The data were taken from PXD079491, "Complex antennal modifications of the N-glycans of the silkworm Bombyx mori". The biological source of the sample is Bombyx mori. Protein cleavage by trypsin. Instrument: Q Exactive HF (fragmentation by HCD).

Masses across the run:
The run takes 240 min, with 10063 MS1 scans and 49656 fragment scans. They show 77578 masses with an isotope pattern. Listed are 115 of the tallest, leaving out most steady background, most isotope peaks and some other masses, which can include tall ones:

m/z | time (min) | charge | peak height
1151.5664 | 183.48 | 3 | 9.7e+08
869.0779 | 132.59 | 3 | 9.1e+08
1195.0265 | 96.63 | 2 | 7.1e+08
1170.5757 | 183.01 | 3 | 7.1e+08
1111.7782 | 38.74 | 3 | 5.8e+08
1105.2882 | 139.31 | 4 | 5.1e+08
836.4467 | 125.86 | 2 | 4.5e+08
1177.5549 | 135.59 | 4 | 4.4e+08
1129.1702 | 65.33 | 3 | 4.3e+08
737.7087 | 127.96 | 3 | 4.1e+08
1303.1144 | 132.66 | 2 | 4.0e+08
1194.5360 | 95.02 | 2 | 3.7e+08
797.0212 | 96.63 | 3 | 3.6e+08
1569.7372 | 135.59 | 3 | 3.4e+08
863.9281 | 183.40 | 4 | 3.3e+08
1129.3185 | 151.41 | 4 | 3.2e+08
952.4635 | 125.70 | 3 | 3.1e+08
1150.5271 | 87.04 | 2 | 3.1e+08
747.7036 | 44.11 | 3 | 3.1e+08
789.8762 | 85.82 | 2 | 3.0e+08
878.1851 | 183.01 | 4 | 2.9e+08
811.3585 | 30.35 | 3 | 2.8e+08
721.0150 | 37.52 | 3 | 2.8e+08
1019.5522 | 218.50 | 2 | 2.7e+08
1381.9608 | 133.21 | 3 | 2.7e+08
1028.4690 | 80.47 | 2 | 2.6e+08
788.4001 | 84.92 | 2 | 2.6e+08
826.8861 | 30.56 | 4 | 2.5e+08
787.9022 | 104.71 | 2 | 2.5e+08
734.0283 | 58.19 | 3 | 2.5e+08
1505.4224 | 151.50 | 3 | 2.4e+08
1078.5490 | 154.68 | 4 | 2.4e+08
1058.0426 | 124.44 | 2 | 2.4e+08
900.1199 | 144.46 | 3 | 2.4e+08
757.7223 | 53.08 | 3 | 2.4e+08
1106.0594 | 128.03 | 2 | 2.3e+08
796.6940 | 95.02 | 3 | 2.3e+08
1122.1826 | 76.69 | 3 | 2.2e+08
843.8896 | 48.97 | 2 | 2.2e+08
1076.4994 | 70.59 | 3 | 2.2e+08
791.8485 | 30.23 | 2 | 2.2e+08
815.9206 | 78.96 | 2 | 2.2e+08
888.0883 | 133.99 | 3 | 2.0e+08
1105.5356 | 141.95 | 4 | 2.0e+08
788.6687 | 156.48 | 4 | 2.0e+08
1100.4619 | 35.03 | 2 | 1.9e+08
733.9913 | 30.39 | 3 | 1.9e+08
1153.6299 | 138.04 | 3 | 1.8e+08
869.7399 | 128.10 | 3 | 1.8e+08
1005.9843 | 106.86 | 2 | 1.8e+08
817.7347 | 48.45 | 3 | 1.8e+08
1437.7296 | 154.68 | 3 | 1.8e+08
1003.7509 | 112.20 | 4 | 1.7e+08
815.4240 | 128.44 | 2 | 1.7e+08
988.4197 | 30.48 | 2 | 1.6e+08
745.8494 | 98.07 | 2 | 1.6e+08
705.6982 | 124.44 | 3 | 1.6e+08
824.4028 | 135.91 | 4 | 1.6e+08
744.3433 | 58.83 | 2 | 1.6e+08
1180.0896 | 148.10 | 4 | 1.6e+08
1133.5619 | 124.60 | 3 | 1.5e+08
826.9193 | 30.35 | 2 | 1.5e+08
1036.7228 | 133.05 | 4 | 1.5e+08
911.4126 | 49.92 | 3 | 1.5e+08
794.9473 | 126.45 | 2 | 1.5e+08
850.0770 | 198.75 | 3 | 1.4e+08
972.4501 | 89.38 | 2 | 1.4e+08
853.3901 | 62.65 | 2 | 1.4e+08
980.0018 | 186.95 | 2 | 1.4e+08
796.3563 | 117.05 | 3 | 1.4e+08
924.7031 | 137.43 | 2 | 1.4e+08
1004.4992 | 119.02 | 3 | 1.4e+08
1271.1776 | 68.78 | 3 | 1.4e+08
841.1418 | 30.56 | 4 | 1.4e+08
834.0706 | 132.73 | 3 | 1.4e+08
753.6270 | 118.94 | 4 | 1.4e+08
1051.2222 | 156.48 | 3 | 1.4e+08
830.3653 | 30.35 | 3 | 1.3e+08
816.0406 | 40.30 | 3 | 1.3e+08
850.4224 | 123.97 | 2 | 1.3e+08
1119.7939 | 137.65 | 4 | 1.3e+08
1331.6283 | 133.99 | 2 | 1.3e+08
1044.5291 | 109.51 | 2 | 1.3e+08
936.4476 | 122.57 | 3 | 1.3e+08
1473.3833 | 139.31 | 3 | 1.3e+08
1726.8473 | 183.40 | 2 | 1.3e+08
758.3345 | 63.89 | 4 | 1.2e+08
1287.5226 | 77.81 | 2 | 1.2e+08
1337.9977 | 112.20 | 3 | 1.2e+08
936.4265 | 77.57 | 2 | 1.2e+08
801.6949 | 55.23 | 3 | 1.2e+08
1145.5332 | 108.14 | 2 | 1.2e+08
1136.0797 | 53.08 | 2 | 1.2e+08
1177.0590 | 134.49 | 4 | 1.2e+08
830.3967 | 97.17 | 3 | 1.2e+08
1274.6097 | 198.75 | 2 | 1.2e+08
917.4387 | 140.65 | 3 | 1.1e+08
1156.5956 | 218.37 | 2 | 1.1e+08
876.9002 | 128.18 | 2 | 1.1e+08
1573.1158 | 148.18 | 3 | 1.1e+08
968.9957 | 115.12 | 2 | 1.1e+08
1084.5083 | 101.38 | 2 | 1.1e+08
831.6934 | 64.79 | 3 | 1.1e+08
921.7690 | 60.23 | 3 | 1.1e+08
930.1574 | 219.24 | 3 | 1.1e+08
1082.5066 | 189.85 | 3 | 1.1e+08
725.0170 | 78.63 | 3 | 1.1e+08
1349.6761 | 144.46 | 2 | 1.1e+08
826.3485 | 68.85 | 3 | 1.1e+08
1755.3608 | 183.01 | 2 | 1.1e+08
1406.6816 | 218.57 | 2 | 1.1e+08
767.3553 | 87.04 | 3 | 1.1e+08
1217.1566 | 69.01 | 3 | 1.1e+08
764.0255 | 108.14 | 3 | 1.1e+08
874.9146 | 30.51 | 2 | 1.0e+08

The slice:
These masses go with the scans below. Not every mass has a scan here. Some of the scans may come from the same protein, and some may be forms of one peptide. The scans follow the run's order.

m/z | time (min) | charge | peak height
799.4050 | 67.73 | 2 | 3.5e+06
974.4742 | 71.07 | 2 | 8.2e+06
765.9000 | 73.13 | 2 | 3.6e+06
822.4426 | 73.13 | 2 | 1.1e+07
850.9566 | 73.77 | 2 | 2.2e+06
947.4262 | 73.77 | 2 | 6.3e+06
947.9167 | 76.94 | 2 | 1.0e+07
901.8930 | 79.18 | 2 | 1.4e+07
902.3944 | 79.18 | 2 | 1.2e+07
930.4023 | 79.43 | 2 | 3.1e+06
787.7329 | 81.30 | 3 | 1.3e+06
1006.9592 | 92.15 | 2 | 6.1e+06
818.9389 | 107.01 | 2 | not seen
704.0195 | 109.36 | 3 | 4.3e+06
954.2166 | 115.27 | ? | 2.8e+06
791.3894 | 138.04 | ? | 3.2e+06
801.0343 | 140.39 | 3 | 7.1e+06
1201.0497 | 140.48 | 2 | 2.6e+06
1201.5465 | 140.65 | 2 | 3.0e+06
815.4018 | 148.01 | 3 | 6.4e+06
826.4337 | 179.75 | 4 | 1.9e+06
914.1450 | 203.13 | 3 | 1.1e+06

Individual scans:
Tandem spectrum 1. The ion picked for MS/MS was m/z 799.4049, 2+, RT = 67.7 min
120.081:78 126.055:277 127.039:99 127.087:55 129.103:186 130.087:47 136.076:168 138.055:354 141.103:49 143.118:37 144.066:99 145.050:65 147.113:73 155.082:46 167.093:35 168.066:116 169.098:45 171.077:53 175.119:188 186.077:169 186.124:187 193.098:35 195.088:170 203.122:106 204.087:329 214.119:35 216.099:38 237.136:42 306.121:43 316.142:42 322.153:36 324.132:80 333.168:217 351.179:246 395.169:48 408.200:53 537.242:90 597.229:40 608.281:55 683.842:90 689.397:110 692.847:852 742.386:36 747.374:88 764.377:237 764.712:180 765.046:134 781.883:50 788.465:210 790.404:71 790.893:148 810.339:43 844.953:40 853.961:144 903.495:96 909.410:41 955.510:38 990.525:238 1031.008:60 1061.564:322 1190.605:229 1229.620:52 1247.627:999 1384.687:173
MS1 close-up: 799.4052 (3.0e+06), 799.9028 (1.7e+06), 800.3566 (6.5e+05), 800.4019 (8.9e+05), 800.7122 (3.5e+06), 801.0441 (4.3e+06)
Call: NVHGEASDVSTLNVR
Chance of being right: 99%
Protein: Hemolin (A0A8R2QV05)
Ions assigned:
ion	m/z
y12	1247.627
y13 2+	692.847
y10	1061.564
b3	351.179
y9	990.525
y11	1190.605
b3-H2O	333.168
y7	788.465
y1	175.119
a2	186.124
y13	1384.687
internal-HG	195.088
parent-NH3 2+	790.893
y6	689.397
y8	903.495
y13-H2O 2+	683.842
b5	537.242
internal-HGE	324.132
parent-H2O 2+	790.404
b6	608.281
b4	408.200
y12-H2O	1229.620
internal-HGEA	395.169
b8	810.339
internal-HGE-H2O	306.121
internal-VH	237.136
b9	909.410
y14 2+	742.386
internal-HG-CO	167.093
b2	214.119

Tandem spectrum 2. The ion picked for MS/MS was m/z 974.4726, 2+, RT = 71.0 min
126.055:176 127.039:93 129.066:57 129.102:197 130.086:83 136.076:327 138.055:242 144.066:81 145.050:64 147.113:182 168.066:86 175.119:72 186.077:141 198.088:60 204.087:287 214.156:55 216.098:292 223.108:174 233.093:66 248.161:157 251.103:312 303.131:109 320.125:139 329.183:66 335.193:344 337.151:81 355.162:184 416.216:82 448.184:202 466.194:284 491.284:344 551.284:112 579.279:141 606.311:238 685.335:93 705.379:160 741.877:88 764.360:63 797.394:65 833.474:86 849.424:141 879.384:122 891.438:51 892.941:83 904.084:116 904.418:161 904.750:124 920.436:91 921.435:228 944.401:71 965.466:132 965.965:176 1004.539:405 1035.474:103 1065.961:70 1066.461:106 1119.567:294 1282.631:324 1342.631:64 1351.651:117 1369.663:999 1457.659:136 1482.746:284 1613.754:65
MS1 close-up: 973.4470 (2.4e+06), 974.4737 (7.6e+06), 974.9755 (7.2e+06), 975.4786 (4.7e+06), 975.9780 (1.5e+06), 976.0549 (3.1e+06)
Call: YSSQISYDGNKVDGVSTK
Chance of being right: 99%
Protein: Hemolin (A0A8R2QV05)
Ions assigned:
ion	m/z
y13	1369.663
y10	1004.539
y3	335.193
y5	491.284
Imm-Y	136.076
y12	1282.631
b2	251.103
y11	1119.567
internal-SQ	216.098
y14	1482.746
b4	466.194
y6	606.311
b4-H2O	448.184
y1-H2O	129.102
y1	147.113
parent-NH3 2+	965.965
a2	223.108
y7	705.379
y2	248.161
y16 2+	849.424
b5	579.279
b3-H2O	320.125
b13	1457.659
parent-H2O 2+	965.466
y13-H2O	1351.651
y11-H2O 2+	551.284
internal-SSQ	303.131
y13 2+	685.335
y14 2+	741.877
y8	833.474
y17 2+	892.941
y1-NH3	130.086
internal-SSQI	416.216
b8	944.401
b2-H2O	233.093
internal-SQI	329.183
b15	1613.754
y15-NH3 2+	797.394
b12	1342.631
internal-SQ-H2O	198.088

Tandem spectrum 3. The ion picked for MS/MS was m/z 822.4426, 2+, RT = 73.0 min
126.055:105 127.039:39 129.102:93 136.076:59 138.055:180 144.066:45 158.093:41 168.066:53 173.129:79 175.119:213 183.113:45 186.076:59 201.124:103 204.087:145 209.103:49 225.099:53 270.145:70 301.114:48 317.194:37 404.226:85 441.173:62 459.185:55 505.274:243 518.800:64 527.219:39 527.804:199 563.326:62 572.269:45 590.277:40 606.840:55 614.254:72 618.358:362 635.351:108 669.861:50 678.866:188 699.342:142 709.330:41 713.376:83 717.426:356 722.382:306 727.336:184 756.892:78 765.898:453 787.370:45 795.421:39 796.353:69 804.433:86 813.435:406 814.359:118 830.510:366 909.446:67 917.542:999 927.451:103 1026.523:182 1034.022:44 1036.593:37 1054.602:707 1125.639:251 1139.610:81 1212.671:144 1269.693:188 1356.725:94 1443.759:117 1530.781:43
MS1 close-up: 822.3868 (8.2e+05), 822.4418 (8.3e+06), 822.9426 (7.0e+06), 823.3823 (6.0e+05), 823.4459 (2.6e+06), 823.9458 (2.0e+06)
Call: ISSSGSAHSLVITSAAR
Chance of being right: 99%
Protein: Hemolin (A0A8R2QV05)
Ions assigned:
ion	m/z
y9	917.542
y10	1054.602
y16 2+	765.898
parent-H2O 2+	813.435
y8	830.510
y6	618.358
y7	717.426
y15 2+	722.382
y11	1125.639
y5	505.274
y1	175.119
y10 2+	527.804
y13	1269.693
y14 2+	678.866
b8	727.336
b11	1026.523
y12	1212.671
a8	699.342
y15	1443.759
y13 2+	635.351
b10	927.451
b2	201.124
y14	1356.725
y4	404.226
y15-H2O 2+	713.376
b12	1139.610
a2	173.129
y16-H2O 2+	756.892
b3-H2O	270.145
b9-H2O	796.353
b10-H2O	909.446
y10-H2O 2+	518.800
y11 2+	563.326
y12 2+	606.840
internal-HS	225.099
y14-H2O 2+	669.861
internal-AH	209.103
b2-H2O	183.113
b7-H2O	572.269
y16	1530.781
y1-NH3	158.093
b8-H2O	709.330
b7	590.277
y10-H2O	1036.593
y3	317.194

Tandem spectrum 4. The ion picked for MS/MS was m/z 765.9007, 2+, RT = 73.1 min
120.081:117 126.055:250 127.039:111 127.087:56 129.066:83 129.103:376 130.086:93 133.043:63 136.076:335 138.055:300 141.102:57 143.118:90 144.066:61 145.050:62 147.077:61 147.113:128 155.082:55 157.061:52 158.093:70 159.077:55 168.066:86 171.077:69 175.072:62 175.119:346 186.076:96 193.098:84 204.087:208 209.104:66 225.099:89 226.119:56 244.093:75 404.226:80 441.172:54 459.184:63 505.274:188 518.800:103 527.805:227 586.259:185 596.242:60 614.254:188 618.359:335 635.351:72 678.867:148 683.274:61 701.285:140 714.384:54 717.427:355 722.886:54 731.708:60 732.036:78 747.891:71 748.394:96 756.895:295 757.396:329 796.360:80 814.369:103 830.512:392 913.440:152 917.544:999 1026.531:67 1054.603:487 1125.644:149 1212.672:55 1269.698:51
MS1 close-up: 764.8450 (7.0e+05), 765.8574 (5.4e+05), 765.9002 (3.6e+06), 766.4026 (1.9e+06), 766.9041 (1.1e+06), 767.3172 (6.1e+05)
Against scan 3, the neutral mass is about 113.08 Da lighter. The two peak together, so the shorter may have broken off the longer in the ion source. Shared peaks include scan 3's y9, y10, y10 2+, y11, y12, y13, y13 2+ and y14 2+. Moved by the same mass: scan 3's b8 to 614.254 (b7 here), b10 to 814.369 (b9 here), b11 to 913.440 (b10 here), b12 to 1026.531 (b11 here).
Call: SSSGSAHSLVITSAAR
Chance of being right: 99%
Protein: Hemolin (A0A8R2QV05)
Ions assigned:
ion	m/z
y9	917.544
y10	1054.603
y8	830.512
y7	717.427
y1	175.119
y6	618.359
parent-H2O 2+ iso1	757.396
parent-H2O 2+	756.895
y10 2+	527.805
y5	505.274
b7	614.254
a7	586.259
b10	913.440
y11	1125.644
y14 2+	678.867
b8	701.285
y10-H2O 2+	518.800
b9	814.369
internal-HS	225.099
b9-H2O	796.360
y4	404.226
b3-H2O	244.093
y13 2+	635.351
y1-NH3	158.093
b11	1026.531
internal-AH	209.104
b6-H2O	459.184
b2	175.072
b8-H2O	683.274
a2	147.077
b7-H2O	596.242
y12	1212.672
internal-SA	159.077
b2-H2O	157.061
y13	1269.698

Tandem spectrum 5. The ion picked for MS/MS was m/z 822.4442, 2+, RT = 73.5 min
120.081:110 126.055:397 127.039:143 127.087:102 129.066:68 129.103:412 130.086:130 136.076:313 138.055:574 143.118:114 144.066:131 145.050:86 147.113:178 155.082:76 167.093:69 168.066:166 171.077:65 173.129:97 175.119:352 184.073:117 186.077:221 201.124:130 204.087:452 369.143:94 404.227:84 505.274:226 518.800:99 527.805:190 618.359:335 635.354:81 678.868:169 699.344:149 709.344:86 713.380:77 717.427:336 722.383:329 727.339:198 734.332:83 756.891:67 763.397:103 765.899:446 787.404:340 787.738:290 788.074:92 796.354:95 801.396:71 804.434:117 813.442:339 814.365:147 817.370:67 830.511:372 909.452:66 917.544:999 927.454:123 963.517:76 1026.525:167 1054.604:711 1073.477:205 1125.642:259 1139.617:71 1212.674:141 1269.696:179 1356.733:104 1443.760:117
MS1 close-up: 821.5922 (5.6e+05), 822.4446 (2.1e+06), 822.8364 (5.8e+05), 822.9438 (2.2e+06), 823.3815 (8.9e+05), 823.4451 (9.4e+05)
Same precursor as scan 3. Shared peaks include that scan's y12, y13, y13 2+, y14, y14 2+, y15, y15 2+ and y16 2+.
Call: ISSSGSAHSLVITSAAR
Chance of being right: 99%
Protein: Hemolin (A0A8R2QV05)
Ions assigned:
ion	m/z
y9	917.544
y10	1054.604
y16 2+	765.899
y8	830.511
y1	175.119
parent-H2O 2+	813.442
y7	717.427
y6	618.359
y15 2+	722.383
y11	1125.642
y5	505.274
b8	727.339
y10 2+	527.805
y13	1269.696
y14 2+	678.868
b11	1026.525
a8	699.344
b9	814.365
y12	1212.674
b2	201.124
b10	927.454
y15	1443.760
y14	1356.733
y10-H2O 2+	518.800
a2	173.129
b9-H2O	796.354
y4	404.227
y13 2+	635.354
y15-H2O 2+	713.380
b12	1139.617
y16-H2O 2+	756.891
b10-H2O	909.452

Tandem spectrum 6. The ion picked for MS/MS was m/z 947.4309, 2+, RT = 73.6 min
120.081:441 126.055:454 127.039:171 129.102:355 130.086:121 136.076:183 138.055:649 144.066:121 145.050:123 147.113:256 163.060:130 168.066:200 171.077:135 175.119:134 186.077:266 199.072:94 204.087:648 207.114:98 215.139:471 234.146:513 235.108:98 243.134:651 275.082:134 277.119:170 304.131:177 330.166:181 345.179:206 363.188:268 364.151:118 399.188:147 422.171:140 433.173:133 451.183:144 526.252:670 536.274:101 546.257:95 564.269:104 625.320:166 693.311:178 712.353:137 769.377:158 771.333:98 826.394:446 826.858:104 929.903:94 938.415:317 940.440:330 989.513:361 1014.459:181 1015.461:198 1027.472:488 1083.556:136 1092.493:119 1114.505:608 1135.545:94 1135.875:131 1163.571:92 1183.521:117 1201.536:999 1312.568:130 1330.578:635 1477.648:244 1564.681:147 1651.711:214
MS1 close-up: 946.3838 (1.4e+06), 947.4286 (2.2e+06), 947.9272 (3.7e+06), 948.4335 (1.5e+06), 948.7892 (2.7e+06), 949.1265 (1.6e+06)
Call: LESSFESSSNGGSVYESK
Chance of being right: 99%
Protein: Hemolin (A0A8R2QV05)
Ions assigned:
ion	m/z
y12	1201.536
y4	526.252
b2	243.134
y13	1330.578
y11	1114.505
y2	234.146
y10	1027.472
a2	215.139
y8	826.394
Imm-F	120.081
y1-H2O	129.102
y9	940.440
parent-H2O 2+	938.415
y3	363.188
y1	147.113
y14	1477.648
y16	1651.711
y3-H2O	345.179
Imm-Y	136.076
b3	330.166
b6	693.311
internal-FE	277.119
y5	625.320
y7	769.377
y15	1564.681
b4-H2O	399.188
internal-ESSF	451.183
y6	712.353
y13-H2O	1312.568
y1-NH3	130.086
internal-SFE	364.151
y12-H2O	1183.521
b5	564.269
a5	536.274
internal-SF	235.108
internal-SF-CO	207.114
b5-H2O	546.257

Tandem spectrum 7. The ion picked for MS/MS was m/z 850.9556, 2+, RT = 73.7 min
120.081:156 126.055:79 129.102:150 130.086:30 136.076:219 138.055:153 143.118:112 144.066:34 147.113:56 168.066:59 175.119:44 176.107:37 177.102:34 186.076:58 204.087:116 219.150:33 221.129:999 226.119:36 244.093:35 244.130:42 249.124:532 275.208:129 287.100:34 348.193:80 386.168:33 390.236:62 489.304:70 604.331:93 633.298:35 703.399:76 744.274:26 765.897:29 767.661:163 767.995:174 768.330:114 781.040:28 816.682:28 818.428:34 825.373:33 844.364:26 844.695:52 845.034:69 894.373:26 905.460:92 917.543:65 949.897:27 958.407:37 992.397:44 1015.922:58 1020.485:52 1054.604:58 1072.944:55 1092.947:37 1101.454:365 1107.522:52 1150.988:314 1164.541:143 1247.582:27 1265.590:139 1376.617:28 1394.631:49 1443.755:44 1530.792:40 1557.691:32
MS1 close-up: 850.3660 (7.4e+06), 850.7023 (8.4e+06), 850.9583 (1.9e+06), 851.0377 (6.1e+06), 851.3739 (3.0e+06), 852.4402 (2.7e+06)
Call: [Carbamidomethyl]-ISSSGSAHSLVITSAAR
Chance of being right: 40%
Protein: Hemolin (A0A8R2QV05), if the peptide is right
Ions assigned:
ion	m/z
a1	143.118
y9	917.543
y10	1054.604
y1	175.119
y15	1443.755
y16	1530.792
y16 2+	765.897

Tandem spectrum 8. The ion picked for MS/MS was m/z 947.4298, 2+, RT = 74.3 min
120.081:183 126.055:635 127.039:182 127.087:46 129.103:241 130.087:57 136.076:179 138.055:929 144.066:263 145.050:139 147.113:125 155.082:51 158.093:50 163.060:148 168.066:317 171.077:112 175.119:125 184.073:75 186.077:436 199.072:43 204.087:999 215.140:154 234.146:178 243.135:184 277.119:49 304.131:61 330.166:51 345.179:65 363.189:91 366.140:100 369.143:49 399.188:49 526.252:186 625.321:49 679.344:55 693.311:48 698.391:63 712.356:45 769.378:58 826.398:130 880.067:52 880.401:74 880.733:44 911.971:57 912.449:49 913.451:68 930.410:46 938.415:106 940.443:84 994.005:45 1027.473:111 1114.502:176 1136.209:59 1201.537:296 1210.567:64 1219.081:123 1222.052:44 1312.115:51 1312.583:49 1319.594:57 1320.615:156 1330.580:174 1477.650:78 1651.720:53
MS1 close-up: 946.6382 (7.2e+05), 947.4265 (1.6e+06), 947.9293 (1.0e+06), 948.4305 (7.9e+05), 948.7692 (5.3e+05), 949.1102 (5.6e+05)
The same precursor as scan 6. The peaks in common include that scan's y8, y9, y10, y11, y12, y13, y14 and y16.
Call: LESSFESSSNGGSVYESK
Chance of being right: 99%
Protein: Hemolin (A0A8R2QV05)
Ions assigned:
ion	m/z
y12	1201.537
y1-H2O	129.103
y4	526.252
b2	243.135
Imm-F	120.081
Imm-Y	136.076
y2	234.146
y11	1114.502
y13	1330.580
a2	215.140
y8	826.398
y1	147.113
y10	1027.473
parent-H2O 2+	938.415
y3	363.189
y9	940.443
y14	1477.650
y3-H2O	345.179
y7	769.378
y1-NH3	130.087
y16	1651.720
b3	330.166
b4-H2O	399.188
y5	625.321
b6	693.311
y6	712.356

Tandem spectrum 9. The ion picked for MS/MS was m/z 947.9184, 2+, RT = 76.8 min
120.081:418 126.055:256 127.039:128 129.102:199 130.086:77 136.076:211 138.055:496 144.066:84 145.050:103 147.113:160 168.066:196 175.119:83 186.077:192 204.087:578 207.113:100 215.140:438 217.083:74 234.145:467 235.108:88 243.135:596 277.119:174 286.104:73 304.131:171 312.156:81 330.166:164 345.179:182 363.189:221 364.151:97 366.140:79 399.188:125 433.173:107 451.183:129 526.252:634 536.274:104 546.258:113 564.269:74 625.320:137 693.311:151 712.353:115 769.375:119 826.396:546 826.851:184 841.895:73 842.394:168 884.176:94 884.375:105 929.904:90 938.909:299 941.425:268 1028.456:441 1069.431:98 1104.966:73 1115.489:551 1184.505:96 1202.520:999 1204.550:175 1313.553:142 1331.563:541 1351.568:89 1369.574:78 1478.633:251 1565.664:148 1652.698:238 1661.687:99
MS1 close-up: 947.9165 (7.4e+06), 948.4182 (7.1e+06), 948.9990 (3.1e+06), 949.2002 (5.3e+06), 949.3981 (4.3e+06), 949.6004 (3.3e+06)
Against scan 6, the neutral mass is about 0.98 Da heavier. The peaks in common include scan 6's y1, y2, y3, y4, y5, y6, y7 and y8. Moved by the same mass: that scan's y9 to 941.425, y10 to 1028.456, y11 to 1115.489, y12 to 1202.520, y13 to 1331.563.
Call: LESSFESSSN[Deamidated]GGSVYESK
Chance of being right: 99%
Protein: Hemolin (A0A8R2QV05)
Ions assigned:
ion	m/z
y12	1202.520
y4	526.252
b2	243.135
y11	1115.489
y8	826.396
y13	1331.563
y2	234.145
y10	1028.456
a2	215.140
Imm-F	120.081
parent-H2O 2+	938.909
y9	941.425
y14	1478.633
y16	1652.698
y3	363.189
Imm-Y	136.076
y1-H2O	129.102
y16 2+	826.851
y3-H2O	345.179
internal-FE	277.119
b3	330.166
y1	147.113
b6	693.311
y15	1565.664
y13-H2O	1313.553
y5	625.320
internal-ESSF	451.183
b4-H2O	399.188
y7	769.375
y6	712.353
b5-H2O	546.258
a5	536.274
internal-SF-CO	207.113
b16	1661.687
b10	1069.431
internal-SFE	364.151
y12-H2O	1184.505
b14-H2O	1351.568
internal-SF	235.108
b3-H2O	312.156
b14	1369.574
y1-NH3	130.086
internal-ES	217.083
b5	564.269

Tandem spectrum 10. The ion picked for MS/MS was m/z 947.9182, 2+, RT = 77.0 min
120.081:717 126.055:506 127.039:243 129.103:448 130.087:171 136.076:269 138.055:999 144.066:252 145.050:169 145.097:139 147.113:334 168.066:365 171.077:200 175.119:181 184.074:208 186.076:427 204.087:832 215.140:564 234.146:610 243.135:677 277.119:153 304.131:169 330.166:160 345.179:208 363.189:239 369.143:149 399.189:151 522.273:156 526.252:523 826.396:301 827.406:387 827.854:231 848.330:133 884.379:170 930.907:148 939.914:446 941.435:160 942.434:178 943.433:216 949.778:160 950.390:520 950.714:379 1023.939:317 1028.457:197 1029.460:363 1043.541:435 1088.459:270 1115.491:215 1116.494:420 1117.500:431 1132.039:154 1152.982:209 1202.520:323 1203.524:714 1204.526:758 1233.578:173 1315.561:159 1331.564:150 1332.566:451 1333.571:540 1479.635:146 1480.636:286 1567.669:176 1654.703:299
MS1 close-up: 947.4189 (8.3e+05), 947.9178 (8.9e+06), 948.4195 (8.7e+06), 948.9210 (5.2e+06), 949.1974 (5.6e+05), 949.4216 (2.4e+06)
Same precursor as scan 9 and at about the same time. Recurring here: that scan's y2, y3, y4, y8, y10, y11, y12 and y13.
Call: LESSFESSSN[Deamidated]GGSVYESK
Chance of being right: 98%
Protein: Hemolin (A0A8R2QV05)
Ions assigned:
ion	m/z
Imm-F	120.081
b2	243.135
y2	234.146
a2	215.140
y4	526.252
y1-H2O	129.103
y1	147.113
y12	1202.520
y8	826.396
Imm-Y	136.076
y3	363.189
y11	1115.491
y3-H2O	345.179
y10	1028.457
y1-NH3	130.087
b3	330.166
b4-H2O	399.189
y13	1331.564

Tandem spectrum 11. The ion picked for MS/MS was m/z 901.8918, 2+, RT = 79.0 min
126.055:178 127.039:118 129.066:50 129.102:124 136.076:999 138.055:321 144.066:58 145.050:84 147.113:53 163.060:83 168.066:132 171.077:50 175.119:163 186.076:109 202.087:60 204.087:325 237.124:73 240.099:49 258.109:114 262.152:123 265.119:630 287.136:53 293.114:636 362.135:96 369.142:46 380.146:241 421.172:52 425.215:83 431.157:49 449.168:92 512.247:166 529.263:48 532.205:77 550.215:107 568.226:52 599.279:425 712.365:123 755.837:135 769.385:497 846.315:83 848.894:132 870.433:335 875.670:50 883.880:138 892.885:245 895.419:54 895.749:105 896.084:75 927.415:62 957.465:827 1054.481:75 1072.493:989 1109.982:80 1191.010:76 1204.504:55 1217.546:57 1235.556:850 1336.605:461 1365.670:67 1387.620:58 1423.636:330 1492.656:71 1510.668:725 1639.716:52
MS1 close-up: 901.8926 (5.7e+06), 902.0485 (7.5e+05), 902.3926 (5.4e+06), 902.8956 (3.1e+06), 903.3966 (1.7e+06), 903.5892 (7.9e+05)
Call: YESSTYDSTGLSSYSR
Chance of being right: 99%
Protein: Hemolin (A0A8R2QV05)
Ions assigned:
ion	m/z
Imm-Y	136.076
y10	1072.493
y11	1235.556
y9	957.465
y14	1510.668
b2	293.114
a2	265.119
y7	769.385
y12	1336.605
y5	599.279
y8	870.433
y13	1423.636
parent-H2O 2+	892.885
b3	380.146
y4	512.247
y1	175.119
y14 2+	755.837
y2	262.152
y6	712.365
b5-H2O	550.215
b3-H2O	362.135
b4-H2O	449.168
y3	425.215
b7	846.315
y10-H2O	1054.481
y14-H2O	1492.656
y11-H2O	1217.546
b11	1204.504
y15	1639.716
b5	568.226

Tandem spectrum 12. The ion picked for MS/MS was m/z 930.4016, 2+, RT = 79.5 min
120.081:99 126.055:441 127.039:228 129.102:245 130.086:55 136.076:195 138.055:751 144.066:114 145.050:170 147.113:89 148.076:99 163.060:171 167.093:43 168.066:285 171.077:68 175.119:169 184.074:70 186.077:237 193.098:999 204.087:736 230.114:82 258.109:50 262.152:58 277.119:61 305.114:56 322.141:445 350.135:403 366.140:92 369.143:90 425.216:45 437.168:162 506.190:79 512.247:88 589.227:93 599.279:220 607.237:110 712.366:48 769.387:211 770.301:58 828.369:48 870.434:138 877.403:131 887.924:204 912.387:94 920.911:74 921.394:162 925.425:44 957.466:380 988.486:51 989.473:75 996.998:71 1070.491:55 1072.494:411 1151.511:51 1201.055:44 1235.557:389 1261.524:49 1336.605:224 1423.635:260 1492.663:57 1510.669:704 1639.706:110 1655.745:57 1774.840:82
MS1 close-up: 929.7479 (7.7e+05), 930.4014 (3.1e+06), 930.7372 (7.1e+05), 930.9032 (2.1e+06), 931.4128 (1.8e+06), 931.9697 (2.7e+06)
Against scan 11, this peptide measures about 57.02 Da heavier. The peaks in common include scan 11's y8, y9, y10, y11, y12, y13, y14 and y15. Shifted by that mass: that scan's b2 to 350.135, b3 to 437.168, b11 to 1261.524.
Call: [Carbamidomethyl]-YESSTYDSTGLSSYSR
Chance of being right: 75%
Protein: Hemolin (A0A8R2QV05), if the peptide is right
Ions assigned:
ion	m/z
a1	193.098
y14	1510.669
a2	322.141
y10	1072.494
b2	350.135
y11	1235.557
y9	957.466
y13	1423.635
y12	1336.605
y5	599.279
y7	769.387
Imm-Y	136.076
y1	175.119
parent-H2O 2+	921.394
b3	437.168
y8	870.434
b5-H2O	607.237
y15	1639.706
y4	512.247
b4-H2O	506.190
y2	262.152
b6-H2O	770.301
y14-H2O	1492.663
b11	1261.524
y6	712.366
y3	425.216

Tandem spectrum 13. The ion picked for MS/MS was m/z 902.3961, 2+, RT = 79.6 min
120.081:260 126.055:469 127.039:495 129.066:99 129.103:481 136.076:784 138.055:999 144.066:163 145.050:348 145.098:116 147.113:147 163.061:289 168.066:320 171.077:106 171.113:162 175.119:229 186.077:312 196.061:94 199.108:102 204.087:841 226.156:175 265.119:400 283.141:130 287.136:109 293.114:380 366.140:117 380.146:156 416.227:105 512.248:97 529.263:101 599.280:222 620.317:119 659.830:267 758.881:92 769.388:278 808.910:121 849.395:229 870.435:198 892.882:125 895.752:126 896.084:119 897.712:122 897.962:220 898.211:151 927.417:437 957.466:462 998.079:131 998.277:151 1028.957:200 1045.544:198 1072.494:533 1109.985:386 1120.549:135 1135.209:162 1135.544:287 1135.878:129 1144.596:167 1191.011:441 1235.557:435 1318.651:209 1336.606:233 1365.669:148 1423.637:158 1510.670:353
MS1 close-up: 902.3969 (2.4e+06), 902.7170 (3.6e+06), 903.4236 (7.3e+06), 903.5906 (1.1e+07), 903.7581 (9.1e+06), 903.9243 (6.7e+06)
Call: YESSTYDSTGLSSYSR with an M+1 precursor
Chance of being right: 99%
Protein: Hemolin (A0A8R2QV05)
Ions assigned:
ion	m/z
Imm-Y	136.076
y10	1072.494
y9	957.466
y11	1235.557
a2	265.119
b2	293.114
y14	1510.670
y7	769.388
y12	1336.606
y1	175.119
y5	599.280
y8	870.435
y13	1423.637
b3	380.146
parent-H2O 2+	892.882
y4	512.248

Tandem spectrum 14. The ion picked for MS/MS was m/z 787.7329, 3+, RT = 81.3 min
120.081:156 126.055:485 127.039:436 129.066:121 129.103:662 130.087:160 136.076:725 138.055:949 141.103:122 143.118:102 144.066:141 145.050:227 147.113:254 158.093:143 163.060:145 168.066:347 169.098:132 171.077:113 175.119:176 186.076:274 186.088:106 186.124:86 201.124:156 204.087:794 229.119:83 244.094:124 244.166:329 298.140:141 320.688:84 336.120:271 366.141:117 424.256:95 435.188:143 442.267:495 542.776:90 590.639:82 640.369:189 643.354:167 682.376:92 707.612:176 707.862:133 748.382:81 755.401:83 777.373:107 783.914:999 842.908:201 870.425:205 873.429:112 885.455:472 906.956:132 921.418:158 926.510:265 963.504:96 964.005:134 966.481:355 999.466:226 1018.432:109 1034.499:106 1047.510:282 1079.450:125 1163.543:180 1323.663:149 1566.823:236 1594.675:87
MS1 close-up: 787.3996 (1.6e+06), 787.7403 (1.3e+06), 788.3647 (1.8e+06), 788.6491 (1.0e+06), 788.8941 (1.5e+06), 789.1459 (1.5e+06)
Call: DGYVIKPSSHIEISEDKDAEK with an M+1 precursor
Chance of being right: 90%
Protein: Hemolin (A0A8R2QV05)
Ions assigned:
ion	m/z
Imm-Y	136.076
y1-H2O	129.103
b3	336.120
y1	147.113
y15 2+	842.908
y10	1163.543
y1-NH3	130.087
y8	921.418
b4	435.188
y17 2+ iso1	964.005
y16 2+	906.956
y9	1034.499
y17 2+	963.504
b10 2+	542.776

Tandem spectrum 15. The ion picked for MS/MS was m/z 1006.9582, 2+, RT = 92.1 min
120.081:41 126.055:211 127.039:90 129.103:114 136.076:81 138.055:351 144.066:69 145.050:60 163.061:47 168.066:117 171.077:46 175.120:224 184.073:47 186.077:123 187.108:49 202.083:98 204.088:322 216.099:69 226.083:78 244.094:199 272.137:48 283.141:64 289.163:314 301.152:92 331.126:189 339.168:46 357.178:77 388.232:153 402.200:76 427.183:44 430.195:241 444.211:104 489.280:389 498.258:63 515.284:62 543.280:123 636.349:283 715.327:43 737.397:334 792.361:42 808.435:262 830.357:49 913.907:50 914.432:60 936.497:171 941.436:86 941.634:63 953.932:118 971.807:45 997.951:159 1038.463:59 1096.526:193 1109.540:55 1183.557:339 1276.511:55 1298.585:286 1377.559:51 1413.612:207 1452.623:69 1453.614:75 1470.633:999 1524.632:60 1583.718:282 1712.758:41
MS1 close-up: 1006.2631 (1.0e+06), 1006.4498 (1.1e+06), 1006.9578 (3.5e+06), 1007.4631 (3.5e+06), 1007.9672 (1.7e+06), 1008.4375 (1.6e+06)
Call: VSNELGDDSC[Carbamidomethyl]QATFTVNR
Chance of being right: 99%
Protein: Hemolin (A0A8R2QV05)
Ions assigned:
ion	m/z
y13	1470.633
y4	489.280
y10	1183.557
y6	737.397
y2	289.163
y11	1298.585
y5	636.349
y14	1583.718
y7	808.435
b4	430.195
y1	175.120
y12	1413.612
internal-NE	244.094
y9	1096.526
internal-SNE	331.126
y8	936.497
parent-H2O 2+	997.951
y3	388.232
b5	543.280
internal-SNEL	444.211
internal-SN	202.083
b3	301.152
internal-NE-H2O	226.083
internal-NEL	357.178
a4	402.200
y13-NH3	1453.614
internal-NE-CO	216.099
y13-H2O	1452.623
b3-H2O	283.141
a5	515.284
b14	1524.632
b12	1276.511
b13	1377.559
y16 2+	913.907
b2	187.108
b8	830.357
y2-NH3	272.137
internal-SN-H2O	184.073
internal-NEL-H2O	339.168
b7	715.327
y14 2+	792.361
Imm-F	120.081
y15	1712.758

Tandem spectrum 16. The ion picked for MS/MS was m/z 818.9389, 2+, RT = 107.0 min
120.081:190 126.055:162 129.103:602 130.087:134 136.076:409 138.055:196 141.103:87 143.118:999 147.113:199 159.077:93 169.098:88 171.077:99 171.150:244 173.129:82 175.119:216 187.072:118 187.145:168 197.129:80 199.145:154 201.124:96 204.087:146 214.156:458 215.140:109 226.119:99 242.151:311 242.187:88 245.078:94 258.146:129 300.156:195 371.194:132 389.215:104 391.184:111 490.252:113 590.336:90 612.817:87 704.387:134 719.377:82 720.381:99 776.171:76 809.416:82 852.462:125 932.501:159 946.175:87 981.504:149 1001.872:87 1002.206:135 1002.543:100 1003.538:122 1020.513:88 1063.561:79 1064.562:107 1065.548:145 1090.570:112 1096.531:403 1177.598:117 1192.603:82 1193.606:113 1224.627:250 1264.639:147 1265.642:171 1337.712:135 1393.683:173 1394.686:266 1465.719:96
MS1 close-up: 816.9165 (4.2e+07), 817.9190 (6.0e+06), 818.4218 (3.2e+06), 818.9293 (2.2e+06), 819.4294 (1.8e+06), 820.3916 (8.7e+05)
Call: DAILKDEGLYSVSAR
Chance of being right: 99%
Protein: Hemolin (A0A8R2QV05)
Ions assigned:
ion	m/z
Imm-Y	136.076
y10	1096.531
y11	1224.627
y1	175.119
b3	300.156
y9	981.504
y12	1337.712
internal-VSA	258.146
y8	852.462
b2	187.072
y7-H2O 2+	389.215
a2	159.077
y11 2+	612.817

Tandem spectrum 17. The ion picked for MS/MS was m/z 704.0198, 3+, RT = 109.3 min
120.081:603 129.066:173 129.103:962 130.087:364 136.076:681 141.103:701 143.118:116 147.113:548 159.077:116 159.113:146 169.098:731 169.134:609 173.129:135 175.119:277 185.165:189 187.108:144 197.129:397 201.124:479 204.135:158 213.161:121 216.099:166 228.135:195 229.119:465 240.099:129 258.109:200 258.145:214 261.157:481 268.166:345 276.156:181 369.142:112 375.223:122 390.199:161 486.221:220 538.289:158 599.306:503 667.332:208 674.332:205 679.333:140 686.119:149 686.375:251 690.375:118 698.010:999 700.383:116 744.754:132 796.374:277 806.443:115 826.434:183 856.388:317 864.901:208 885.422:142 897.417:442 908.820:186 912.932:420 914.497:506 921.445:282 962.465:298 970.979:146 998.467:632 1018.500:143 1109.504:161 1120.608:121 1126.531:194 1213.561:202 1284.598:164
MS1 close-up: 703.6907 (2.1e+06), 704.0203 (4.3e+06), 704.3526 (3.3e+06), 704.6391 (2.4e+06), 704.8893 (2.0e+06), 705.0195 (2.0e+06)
Call: VEEQIVQASQTTEEYVEK
Chance of being right: 99%
Protein: Hemolin (A0A8R2QV05)
Ions assigned:
ion	m/z
parent-H2O 3+	698.010
y1-H2O	129.103
Imm-Y	136.076
y8	998.467
y1	147.113
b5	599.306
a2	201.124
b2	229.119
y7	897.417
y1-NH3	130.087
y6	796.374
b4	486.221
y2-H2O	258.145
y5	667.332
y10	1213.561
y9	1126.531
b7	826.434
y2	276.156
y11	1284.598
y9-NH3	1109.504
y4	538.289
y3	375.223

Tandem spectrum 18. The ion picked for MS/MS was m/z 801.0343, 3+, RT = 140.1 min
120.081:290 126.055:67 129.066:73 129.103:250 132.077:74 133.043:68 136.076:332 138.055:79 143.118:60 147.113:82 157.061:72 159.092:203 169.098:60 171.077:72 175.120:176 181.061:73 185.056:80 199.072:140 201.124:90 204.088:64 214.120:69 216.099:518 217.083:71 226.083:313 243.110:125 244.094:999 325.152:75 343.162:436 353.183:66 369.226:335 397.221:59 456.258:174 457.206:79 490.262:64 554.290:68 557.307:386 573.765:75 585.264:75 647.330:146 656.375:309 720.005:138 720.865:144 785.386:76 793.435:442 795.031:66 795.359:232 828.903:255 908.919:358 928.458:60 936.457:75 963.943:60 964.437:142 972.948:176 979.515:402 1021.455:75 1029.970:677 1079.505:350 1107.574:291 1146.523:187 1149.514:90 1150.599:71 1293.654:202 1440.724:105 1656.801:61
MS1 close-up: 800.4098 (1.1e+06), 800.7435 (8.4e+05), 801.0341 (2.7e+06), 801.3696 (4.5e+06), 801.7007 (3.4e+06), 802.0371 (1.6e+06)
Call: NEVNQC[Carbamidomethyl]SEFWQWHVTSPPR
Chance of being right: 99%
Protein: Hemolin (A0A8R2QV05)
Ions assigned:
ion	m/z
b2	244.094
y16 2+	1029.970
a2	216.099
y7	793.435
b3	343.162
y8	979.515
y5	557.307
y14 2+	908.919
y17 2+	1079.505
y3	369.226
b2-H2O	226.083
y6	656.375
y9	1107.574
Imm-F	120.081
y13 2+	828.903
parent-NH3 3+	795.359
Imm-W	159.092
y10	1293.654
y1	175.120
y15 2+	972.948
y4	456.258
y10 2+	647.330
y11 2+	720.865
y15-NH3 2+	964.437
internal-SE-H2O	199.072
y17 3+	720.005
internal-NQ	243.110
y11	1440.724
internal-VT	201.124
b4	457.206
y12 2+	785.386
b3-H2O	325.152
b5	585.264
y16-NH3 2+	1021.455
internal-SE	217.083
internal-VN	214.120
y9 2+	554.290
Imm-C(cam)	133.043
parent-H2O 3+	795.031
y8 2+	490.262
y13	1656.801
y15-H2O 2+	963.943
y7 2+	397.221

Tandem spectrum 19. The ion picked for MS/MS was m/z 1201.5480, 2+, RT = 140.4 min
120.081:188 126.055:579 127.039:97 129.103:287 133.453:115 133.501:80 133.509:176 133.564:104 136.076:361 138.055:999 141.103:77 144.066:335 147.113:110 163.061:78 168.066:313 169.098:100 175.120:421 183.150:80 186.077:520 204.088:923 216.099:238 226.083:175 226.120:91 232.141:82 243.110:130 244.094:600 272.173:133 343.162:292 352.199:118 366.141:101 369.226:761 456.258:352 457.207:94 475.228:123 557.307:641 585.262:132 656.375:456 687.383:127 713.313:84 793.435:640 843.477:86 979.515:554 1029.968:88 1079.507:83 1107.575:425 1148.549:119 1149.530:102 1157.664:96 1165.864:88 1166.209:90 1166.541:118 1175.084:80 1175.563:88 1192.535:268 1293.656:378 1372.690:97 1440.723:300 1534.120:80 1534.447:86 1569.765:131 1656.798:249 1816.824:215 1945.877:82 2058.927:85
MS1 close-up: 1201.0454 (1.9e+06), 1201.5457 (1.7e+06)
Call: NEVNQC[Carbamidomethyl]SEFWQWHVTSPPR with an M+1 precursor
Chance of being right: 99%
Protein: Hemolin (A0A8R2QV05)
Ions assigned:
ion	m/z
y3	369.226
y5	557.307
y7	793.435
b2	244.094
y8	979.515
y6	656.375
y9	1107.575
y1	175.120
y10	1293.656
y4	456.258
y11	1440.723
b3	343.162
parent-NH3 2+	1192.535
y13	1656.798
a2	216.099
y14	1816.824
Imm-F	120.081
b2-H2O	226.083
y2	272.173
b5	585.262
y12	1569.765
internal-NQ	243.110
y3-NH3	352.199
b4	457.207
y16 2+	1029.968
y16	2058.927
y17 2+	1079.507

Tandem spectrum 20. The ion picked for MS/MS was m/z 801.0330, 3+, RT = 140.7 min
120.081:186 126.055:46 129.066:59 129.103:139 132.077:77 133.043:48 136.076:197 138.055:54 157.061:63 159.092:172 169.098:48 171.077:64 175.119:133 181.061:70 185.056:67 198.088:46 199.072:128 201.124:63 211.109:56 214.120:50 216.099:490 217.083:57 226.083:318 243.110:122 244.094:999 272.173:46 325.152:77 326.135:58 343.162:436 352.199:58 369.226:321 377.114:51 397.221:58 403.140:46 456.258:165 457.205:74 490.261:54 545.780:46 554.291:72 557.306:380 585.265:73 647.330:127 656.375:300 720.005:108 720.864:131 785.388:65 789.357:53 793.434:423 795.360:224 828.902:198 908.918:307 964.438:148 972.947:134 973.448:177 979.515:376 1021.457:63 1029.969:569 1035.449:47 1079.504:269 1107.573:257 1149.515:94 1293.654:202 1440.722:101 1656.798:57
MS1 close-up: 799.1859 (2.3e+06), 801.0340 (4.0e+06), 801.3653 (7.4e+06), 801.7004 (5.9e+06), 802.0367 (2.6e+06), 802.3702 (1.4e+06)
Same precursor as scan 18. The peaks in common include scan 18's y12 2+, y13, y13 2+, y14 2+, y15 2+, y16 2+, y17 2+ and y17 3+.
Call: NEVNQC[Carbamidomethyl]SEFWQWHVTSPPR
Chance of being right: 99%
Protein: Hemolin (A0A8R2QV05)
Ions assigned:
ion	m/z
b2	244.094
y16 2+	1029.969
a2	216.099
b3	343.162
y7	793.434
y5	557.306
y8	979.515
y3	369.226
b2-H2O	226.083
y14 2+	908.918
y6	656.375
y17 2+	1079.504
y9	1107.573
parent-NH3 3+	795.360
y10	1293.654
y13 2+	828.902
Imm-F	120.081
y15 2+ iso1	973.448
Imm-W	159.092
y4	456.258
y15-NH3 2+	964.438
y15 2+	972.947
y1	175.119
y11 2+	720.864
internal-SE-H2O	199.072
y10 2+	647.330
internal-NQ	243.110
y17 3+	720.005
y11	1440.722
b3-H2O	325.152
b4	457.205
b5	585.265
y9 2+	554.291
y12 2+	785.388
internal-VT	201.124
y16-NH3 2+	1021.457
b3-NH3	326.135
y7 2+	397.221
y3-NH3	352.199
internal-SE	217.083
y13	1656.798
y8 2+	490.261
internal-C[Carbamidomethyl]SE	377.114
internal-VN	214.120
Imm-C(cam)	133.043
y9-NH3 2+	545.780
y2	272.173
internal-NQC[Carbamidomethyl]	403.140

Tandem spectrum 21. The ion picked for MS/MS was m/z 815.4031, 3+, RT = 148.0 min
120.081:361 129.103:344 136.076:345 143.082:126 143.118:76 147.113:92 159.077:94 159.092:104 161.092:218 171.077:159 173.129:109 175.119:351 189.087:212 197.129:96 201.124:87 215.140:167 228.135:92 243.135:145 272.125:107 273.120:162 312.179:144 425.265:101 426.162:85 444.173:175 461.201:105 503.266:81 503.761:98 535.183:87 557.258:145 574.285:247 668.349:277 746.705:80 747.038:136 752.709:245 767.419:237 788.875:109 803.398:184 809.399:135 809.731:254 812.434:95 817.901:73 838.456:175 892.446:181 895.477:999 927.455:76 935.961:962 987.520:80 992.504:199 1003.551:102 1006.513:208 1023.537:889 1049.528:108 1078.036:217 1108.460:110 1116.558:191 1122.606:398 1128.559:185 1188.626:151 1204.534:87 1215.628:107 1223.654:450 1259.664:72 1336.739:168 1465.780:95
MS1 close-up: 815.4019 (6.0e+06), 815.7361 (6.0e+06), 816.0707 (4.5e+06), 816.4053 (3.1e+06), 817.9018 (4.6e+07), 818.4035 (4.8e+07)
Call: TSTGNISC[Carbamidomethyl]SAELTVQGAVNELHR
Chance of being right: 99%
Protein: Hemolin (A0A8R2QV05)
Ions assigned:
ion	m/z
y8	895.477
y17 2+	935.961
y9	1023.537
y11	1223.654
y10	1122.606
y1	175.119
y5	668.349
parent-NH3 3+	809.731
b6	574.285
y21 3+	752.709
y6	767.419
a2	161.092
y20 2+	1078.036
b2	189.087
y9-NH3	1006.513
y18 2+	992.504
y21 2+	1128.559
y16 2+	892.446
y7	838.456
b5-NH3	444.173
y12	1336.739
internal-LT	215.140
internal-TGN	273.120
b2-H2O	171.077
b6-NH3	557.258
internal-EL	243.135
y2	312.179
parent-H2O 3+	809.399
b11	1108.460
internal-IS-CO	173.129
y19 2+	1049.528
b3-H2O	272.125
b5	461.201
y3	425.265
y9-NH3 2+	503.761
internal-LT-H2O	197.129
y13	1465.780
y15 2+	812.434
internal-TG	159.077
internal-NI	228.135
internal-IS	201.124
y9-H2O 2+	503.266
y17-NH3 2+	927.455

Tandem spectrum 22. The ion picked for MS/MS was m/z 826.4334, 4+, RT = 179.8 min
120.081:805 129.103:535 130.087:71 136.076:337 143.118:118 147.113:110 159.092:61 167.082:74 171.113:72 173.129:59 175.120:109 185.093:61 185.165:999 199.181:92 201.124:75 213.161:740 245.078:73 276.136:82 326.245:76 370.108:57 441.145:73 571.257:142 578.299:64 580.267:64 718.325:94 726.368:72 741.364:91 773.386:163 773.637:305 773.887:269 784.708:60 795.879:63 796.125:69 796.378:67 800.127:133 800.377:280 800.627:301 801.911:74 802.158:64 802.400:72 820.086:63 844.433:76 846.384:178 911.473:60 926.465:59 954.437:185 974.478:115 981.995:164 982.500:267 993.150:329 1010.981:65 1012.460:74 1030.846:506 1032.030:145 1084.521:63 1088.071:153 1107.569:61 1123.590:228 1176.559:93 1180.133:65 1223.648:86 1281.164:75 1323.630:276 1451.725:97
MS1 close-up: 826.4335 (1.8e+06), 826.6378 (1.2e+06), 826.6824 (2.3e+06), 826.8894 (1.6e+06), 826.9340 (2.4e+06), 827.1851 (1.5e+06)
Call: VLLGDDEDSLALVFQHVKPEDAGLYTC[Carbamidomethyl]VAK
Chance of being right: 99%
Protein: Hemolin (A0A8R2QV05)
Ions assigned:
ion	m/z
a2	185.165
Imm-F	120.081
b2	213.161
y1-H2O	129.103
y28 3+	1030.846
Imm-Y	136.076
y27 3+	993.150
y28 4+ iso1	773.637
y12	1323.630
y28 4+ iso2	773.887
y9	982.500
y20 2+	1123.590
y17 2+	981.995
y28 4+	773.386
y19 2+	1088.071
internal-LG-CO	143.118
y1	147.113
y13	1451.725
y6	741.364
y22 2+	1223.648
internal-FQ	276.136
b3	326.245
y15 2+	844.433
y23 2+	1281.164
y2-NH3	201.124
internal-DE	245.078
y13 2+	726.368
internal-LG	171.113
y1-NH3	130.087
y21 2+	1180.133
y5	578.299
y8	911.473

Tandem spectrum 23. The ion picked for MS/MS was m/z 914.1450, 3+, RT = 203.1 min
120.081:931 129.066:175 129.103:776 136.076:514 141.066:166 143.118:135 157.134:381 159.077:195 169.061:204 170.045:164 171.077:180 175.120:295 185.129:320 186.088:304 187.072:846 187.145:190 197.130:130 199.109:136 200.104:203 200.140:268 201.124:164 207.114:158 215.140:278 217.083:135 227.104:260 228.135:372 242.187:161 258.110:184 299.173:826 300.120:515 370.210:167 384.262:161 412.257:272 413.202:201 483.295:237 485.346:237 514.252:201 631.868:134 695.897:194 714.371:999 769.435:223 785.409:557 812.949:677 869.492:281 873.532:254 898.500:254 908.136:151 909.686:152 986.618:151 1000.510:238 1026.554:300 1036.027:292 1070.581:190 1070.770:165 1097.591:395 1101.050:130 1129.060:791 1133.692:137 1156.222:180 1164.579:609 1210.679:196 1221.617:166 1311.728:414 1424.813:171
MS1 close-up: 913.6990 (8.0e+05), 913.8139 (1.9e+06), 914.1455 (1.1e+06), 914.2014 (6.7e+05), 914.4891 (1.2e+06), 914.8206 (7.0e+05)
Call: ALNLAGEASC[Carbamidomethyl]EAQITLAQLAPGFTHR with an M+1 precursor
Chance of being right: 99%
Protein: Hemolin (A0A8R2QV05)
Ions assigned:
ion	m/z
y6	714.371
Imm-F	120.081
internal-GE	187.072
b3	299.173
y21 2+	1129.060
y22 2+	1164.579
y7	785.409
y12	1311.728
y10	1097.591
a2	157.134
internal-LN	228.135
b2	185.129
y9	1026.554
y1	175.120
y19 2+	1036.027
internal-IT	215.140
b4	412.257
internal-LN-CO	200.140
y8	898.500
y18 2+	1000.510
b5	483.295
internal-GE-H2O	169.061
internal-AQ	200.104
y11	1210.679
internal-AS	159.077
internal-IT-CO	187.145
internal-AGE	258.110
internal-AG	129.066
y13	1424.813
internal-AS-H2O	141.066
a4	384.262
parent-NH3 3+	908.136
internal-IT-H2O	197.130

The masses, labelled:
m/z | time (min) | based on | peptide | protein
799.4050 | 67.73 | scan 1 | NVHGEASDVSTLNVR | Hemolin (A0A8R2QV05)
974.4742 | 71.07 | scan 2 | YSSQISYDGNKVDGVSTK | Hemolin (A0A8R2QV05)
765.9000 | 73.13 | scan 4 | SSSGSAHSLVITSAAR | Hemolin (A0A8R2QV05)
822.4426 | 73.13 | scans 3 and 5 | ISSSGSAHSLVITSAAR | Hemolin (A0A8R2QV05)
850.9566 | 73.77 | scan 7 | [Carbamidomethyl]-ISSSGSAHSLVITSAAR (only a guess) | Hemolin (A0A8R2QV05), if the peptide is right
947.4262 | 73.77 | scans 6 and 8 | LESSFESSSNGGSVYESK | Hemolin (A0A8R2QV05)
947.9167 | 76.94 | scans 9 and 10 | LESSFESSSN[Deamidated]GGSVYESK | Hemolin (A0A8R2QV05)
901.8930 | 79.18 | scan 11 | YESSTYDSTGLSSYSR | Hemolin (A0A8R2QV05)
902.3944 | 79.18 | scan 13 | YESSTYDSTGLSSYSR with an M+1 precursor | Hemolin (A0A8R2QV05)
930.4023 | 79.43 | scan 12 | [Carbamidomethyl]-YESSTYDSTGLSSYSR (uncertain) | Hemolin (A0A8R2QV05), if the peptide is right
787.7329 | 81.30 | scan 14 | DGYVIKPSSHIEISEDKDAEK with an M+1 precursor | Hemolin (A0A8R2QV05)
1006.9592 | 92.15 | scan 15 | VSNELGDDSC[Carbamidomethyl]QATFTVNR | Hemolin (A0A8R2QV05)
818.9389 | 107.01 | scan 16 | DAILKDEGLYSVSAR | Hemolin (A0A8R2QV05)
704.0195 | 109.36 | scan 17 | VEEQIVQASQTTEEYVEK | Hemolin (A0A8R2QV05)
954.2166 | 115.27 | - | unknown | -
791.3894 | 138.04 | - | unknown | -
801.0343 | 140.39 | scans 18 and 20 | NEVNQC[Carbamidomethyl]SEFWQWHVTSPPR | Hemolin (A0A8R2QV05)
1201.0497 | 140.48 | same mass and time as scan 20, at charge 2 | NEVNQC[Carbamidomethyl]SEFWQWHVTSPPR | Hemolin (A0A8R2QV05)
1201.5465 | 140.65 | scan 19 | NEVNQC[Carbamidomethyl]SEFWQWHVTSPPR with an M+1 precursor | Hemolin (A0A8R2QV05)
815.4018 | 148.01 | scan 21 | TSTGNISC[Carbamidomethyl]SAELTVQGAVNELHR | Hemolin (A0A8R2QV05)
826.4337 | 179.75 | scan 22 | VLLGDDEDSLALVFQHVKPEDAGLYTC[Carbamidomethyl]VAK | Hemolin (A0A8R2QV05)
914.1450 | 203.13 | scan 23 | ALNLAGEASC[Carbamidomethyl]EAQITLAQLAPGFTHR with an M+1 precursor | Hemolin (A0A8R2QV05)

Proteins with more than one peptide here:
- Scans 1, 2, 3, 4, 5, 6, 8, 9, 10, 11, 13, 14, 15, 16, 17, 18, 19, 20, 21, 22 and 23: 14 peptides of Hemolin (A0A8R2QV05). These scans cover residues 2112-2129, 2394-2409, 2600-2635, 2914-2966, 3142-3160, 3208-3224, 3236-3250, 3329-3346, 4398-4418, 4535-4560 and 5467-5481 of its 6561 residues. Scans 7 and 12 may belong here too.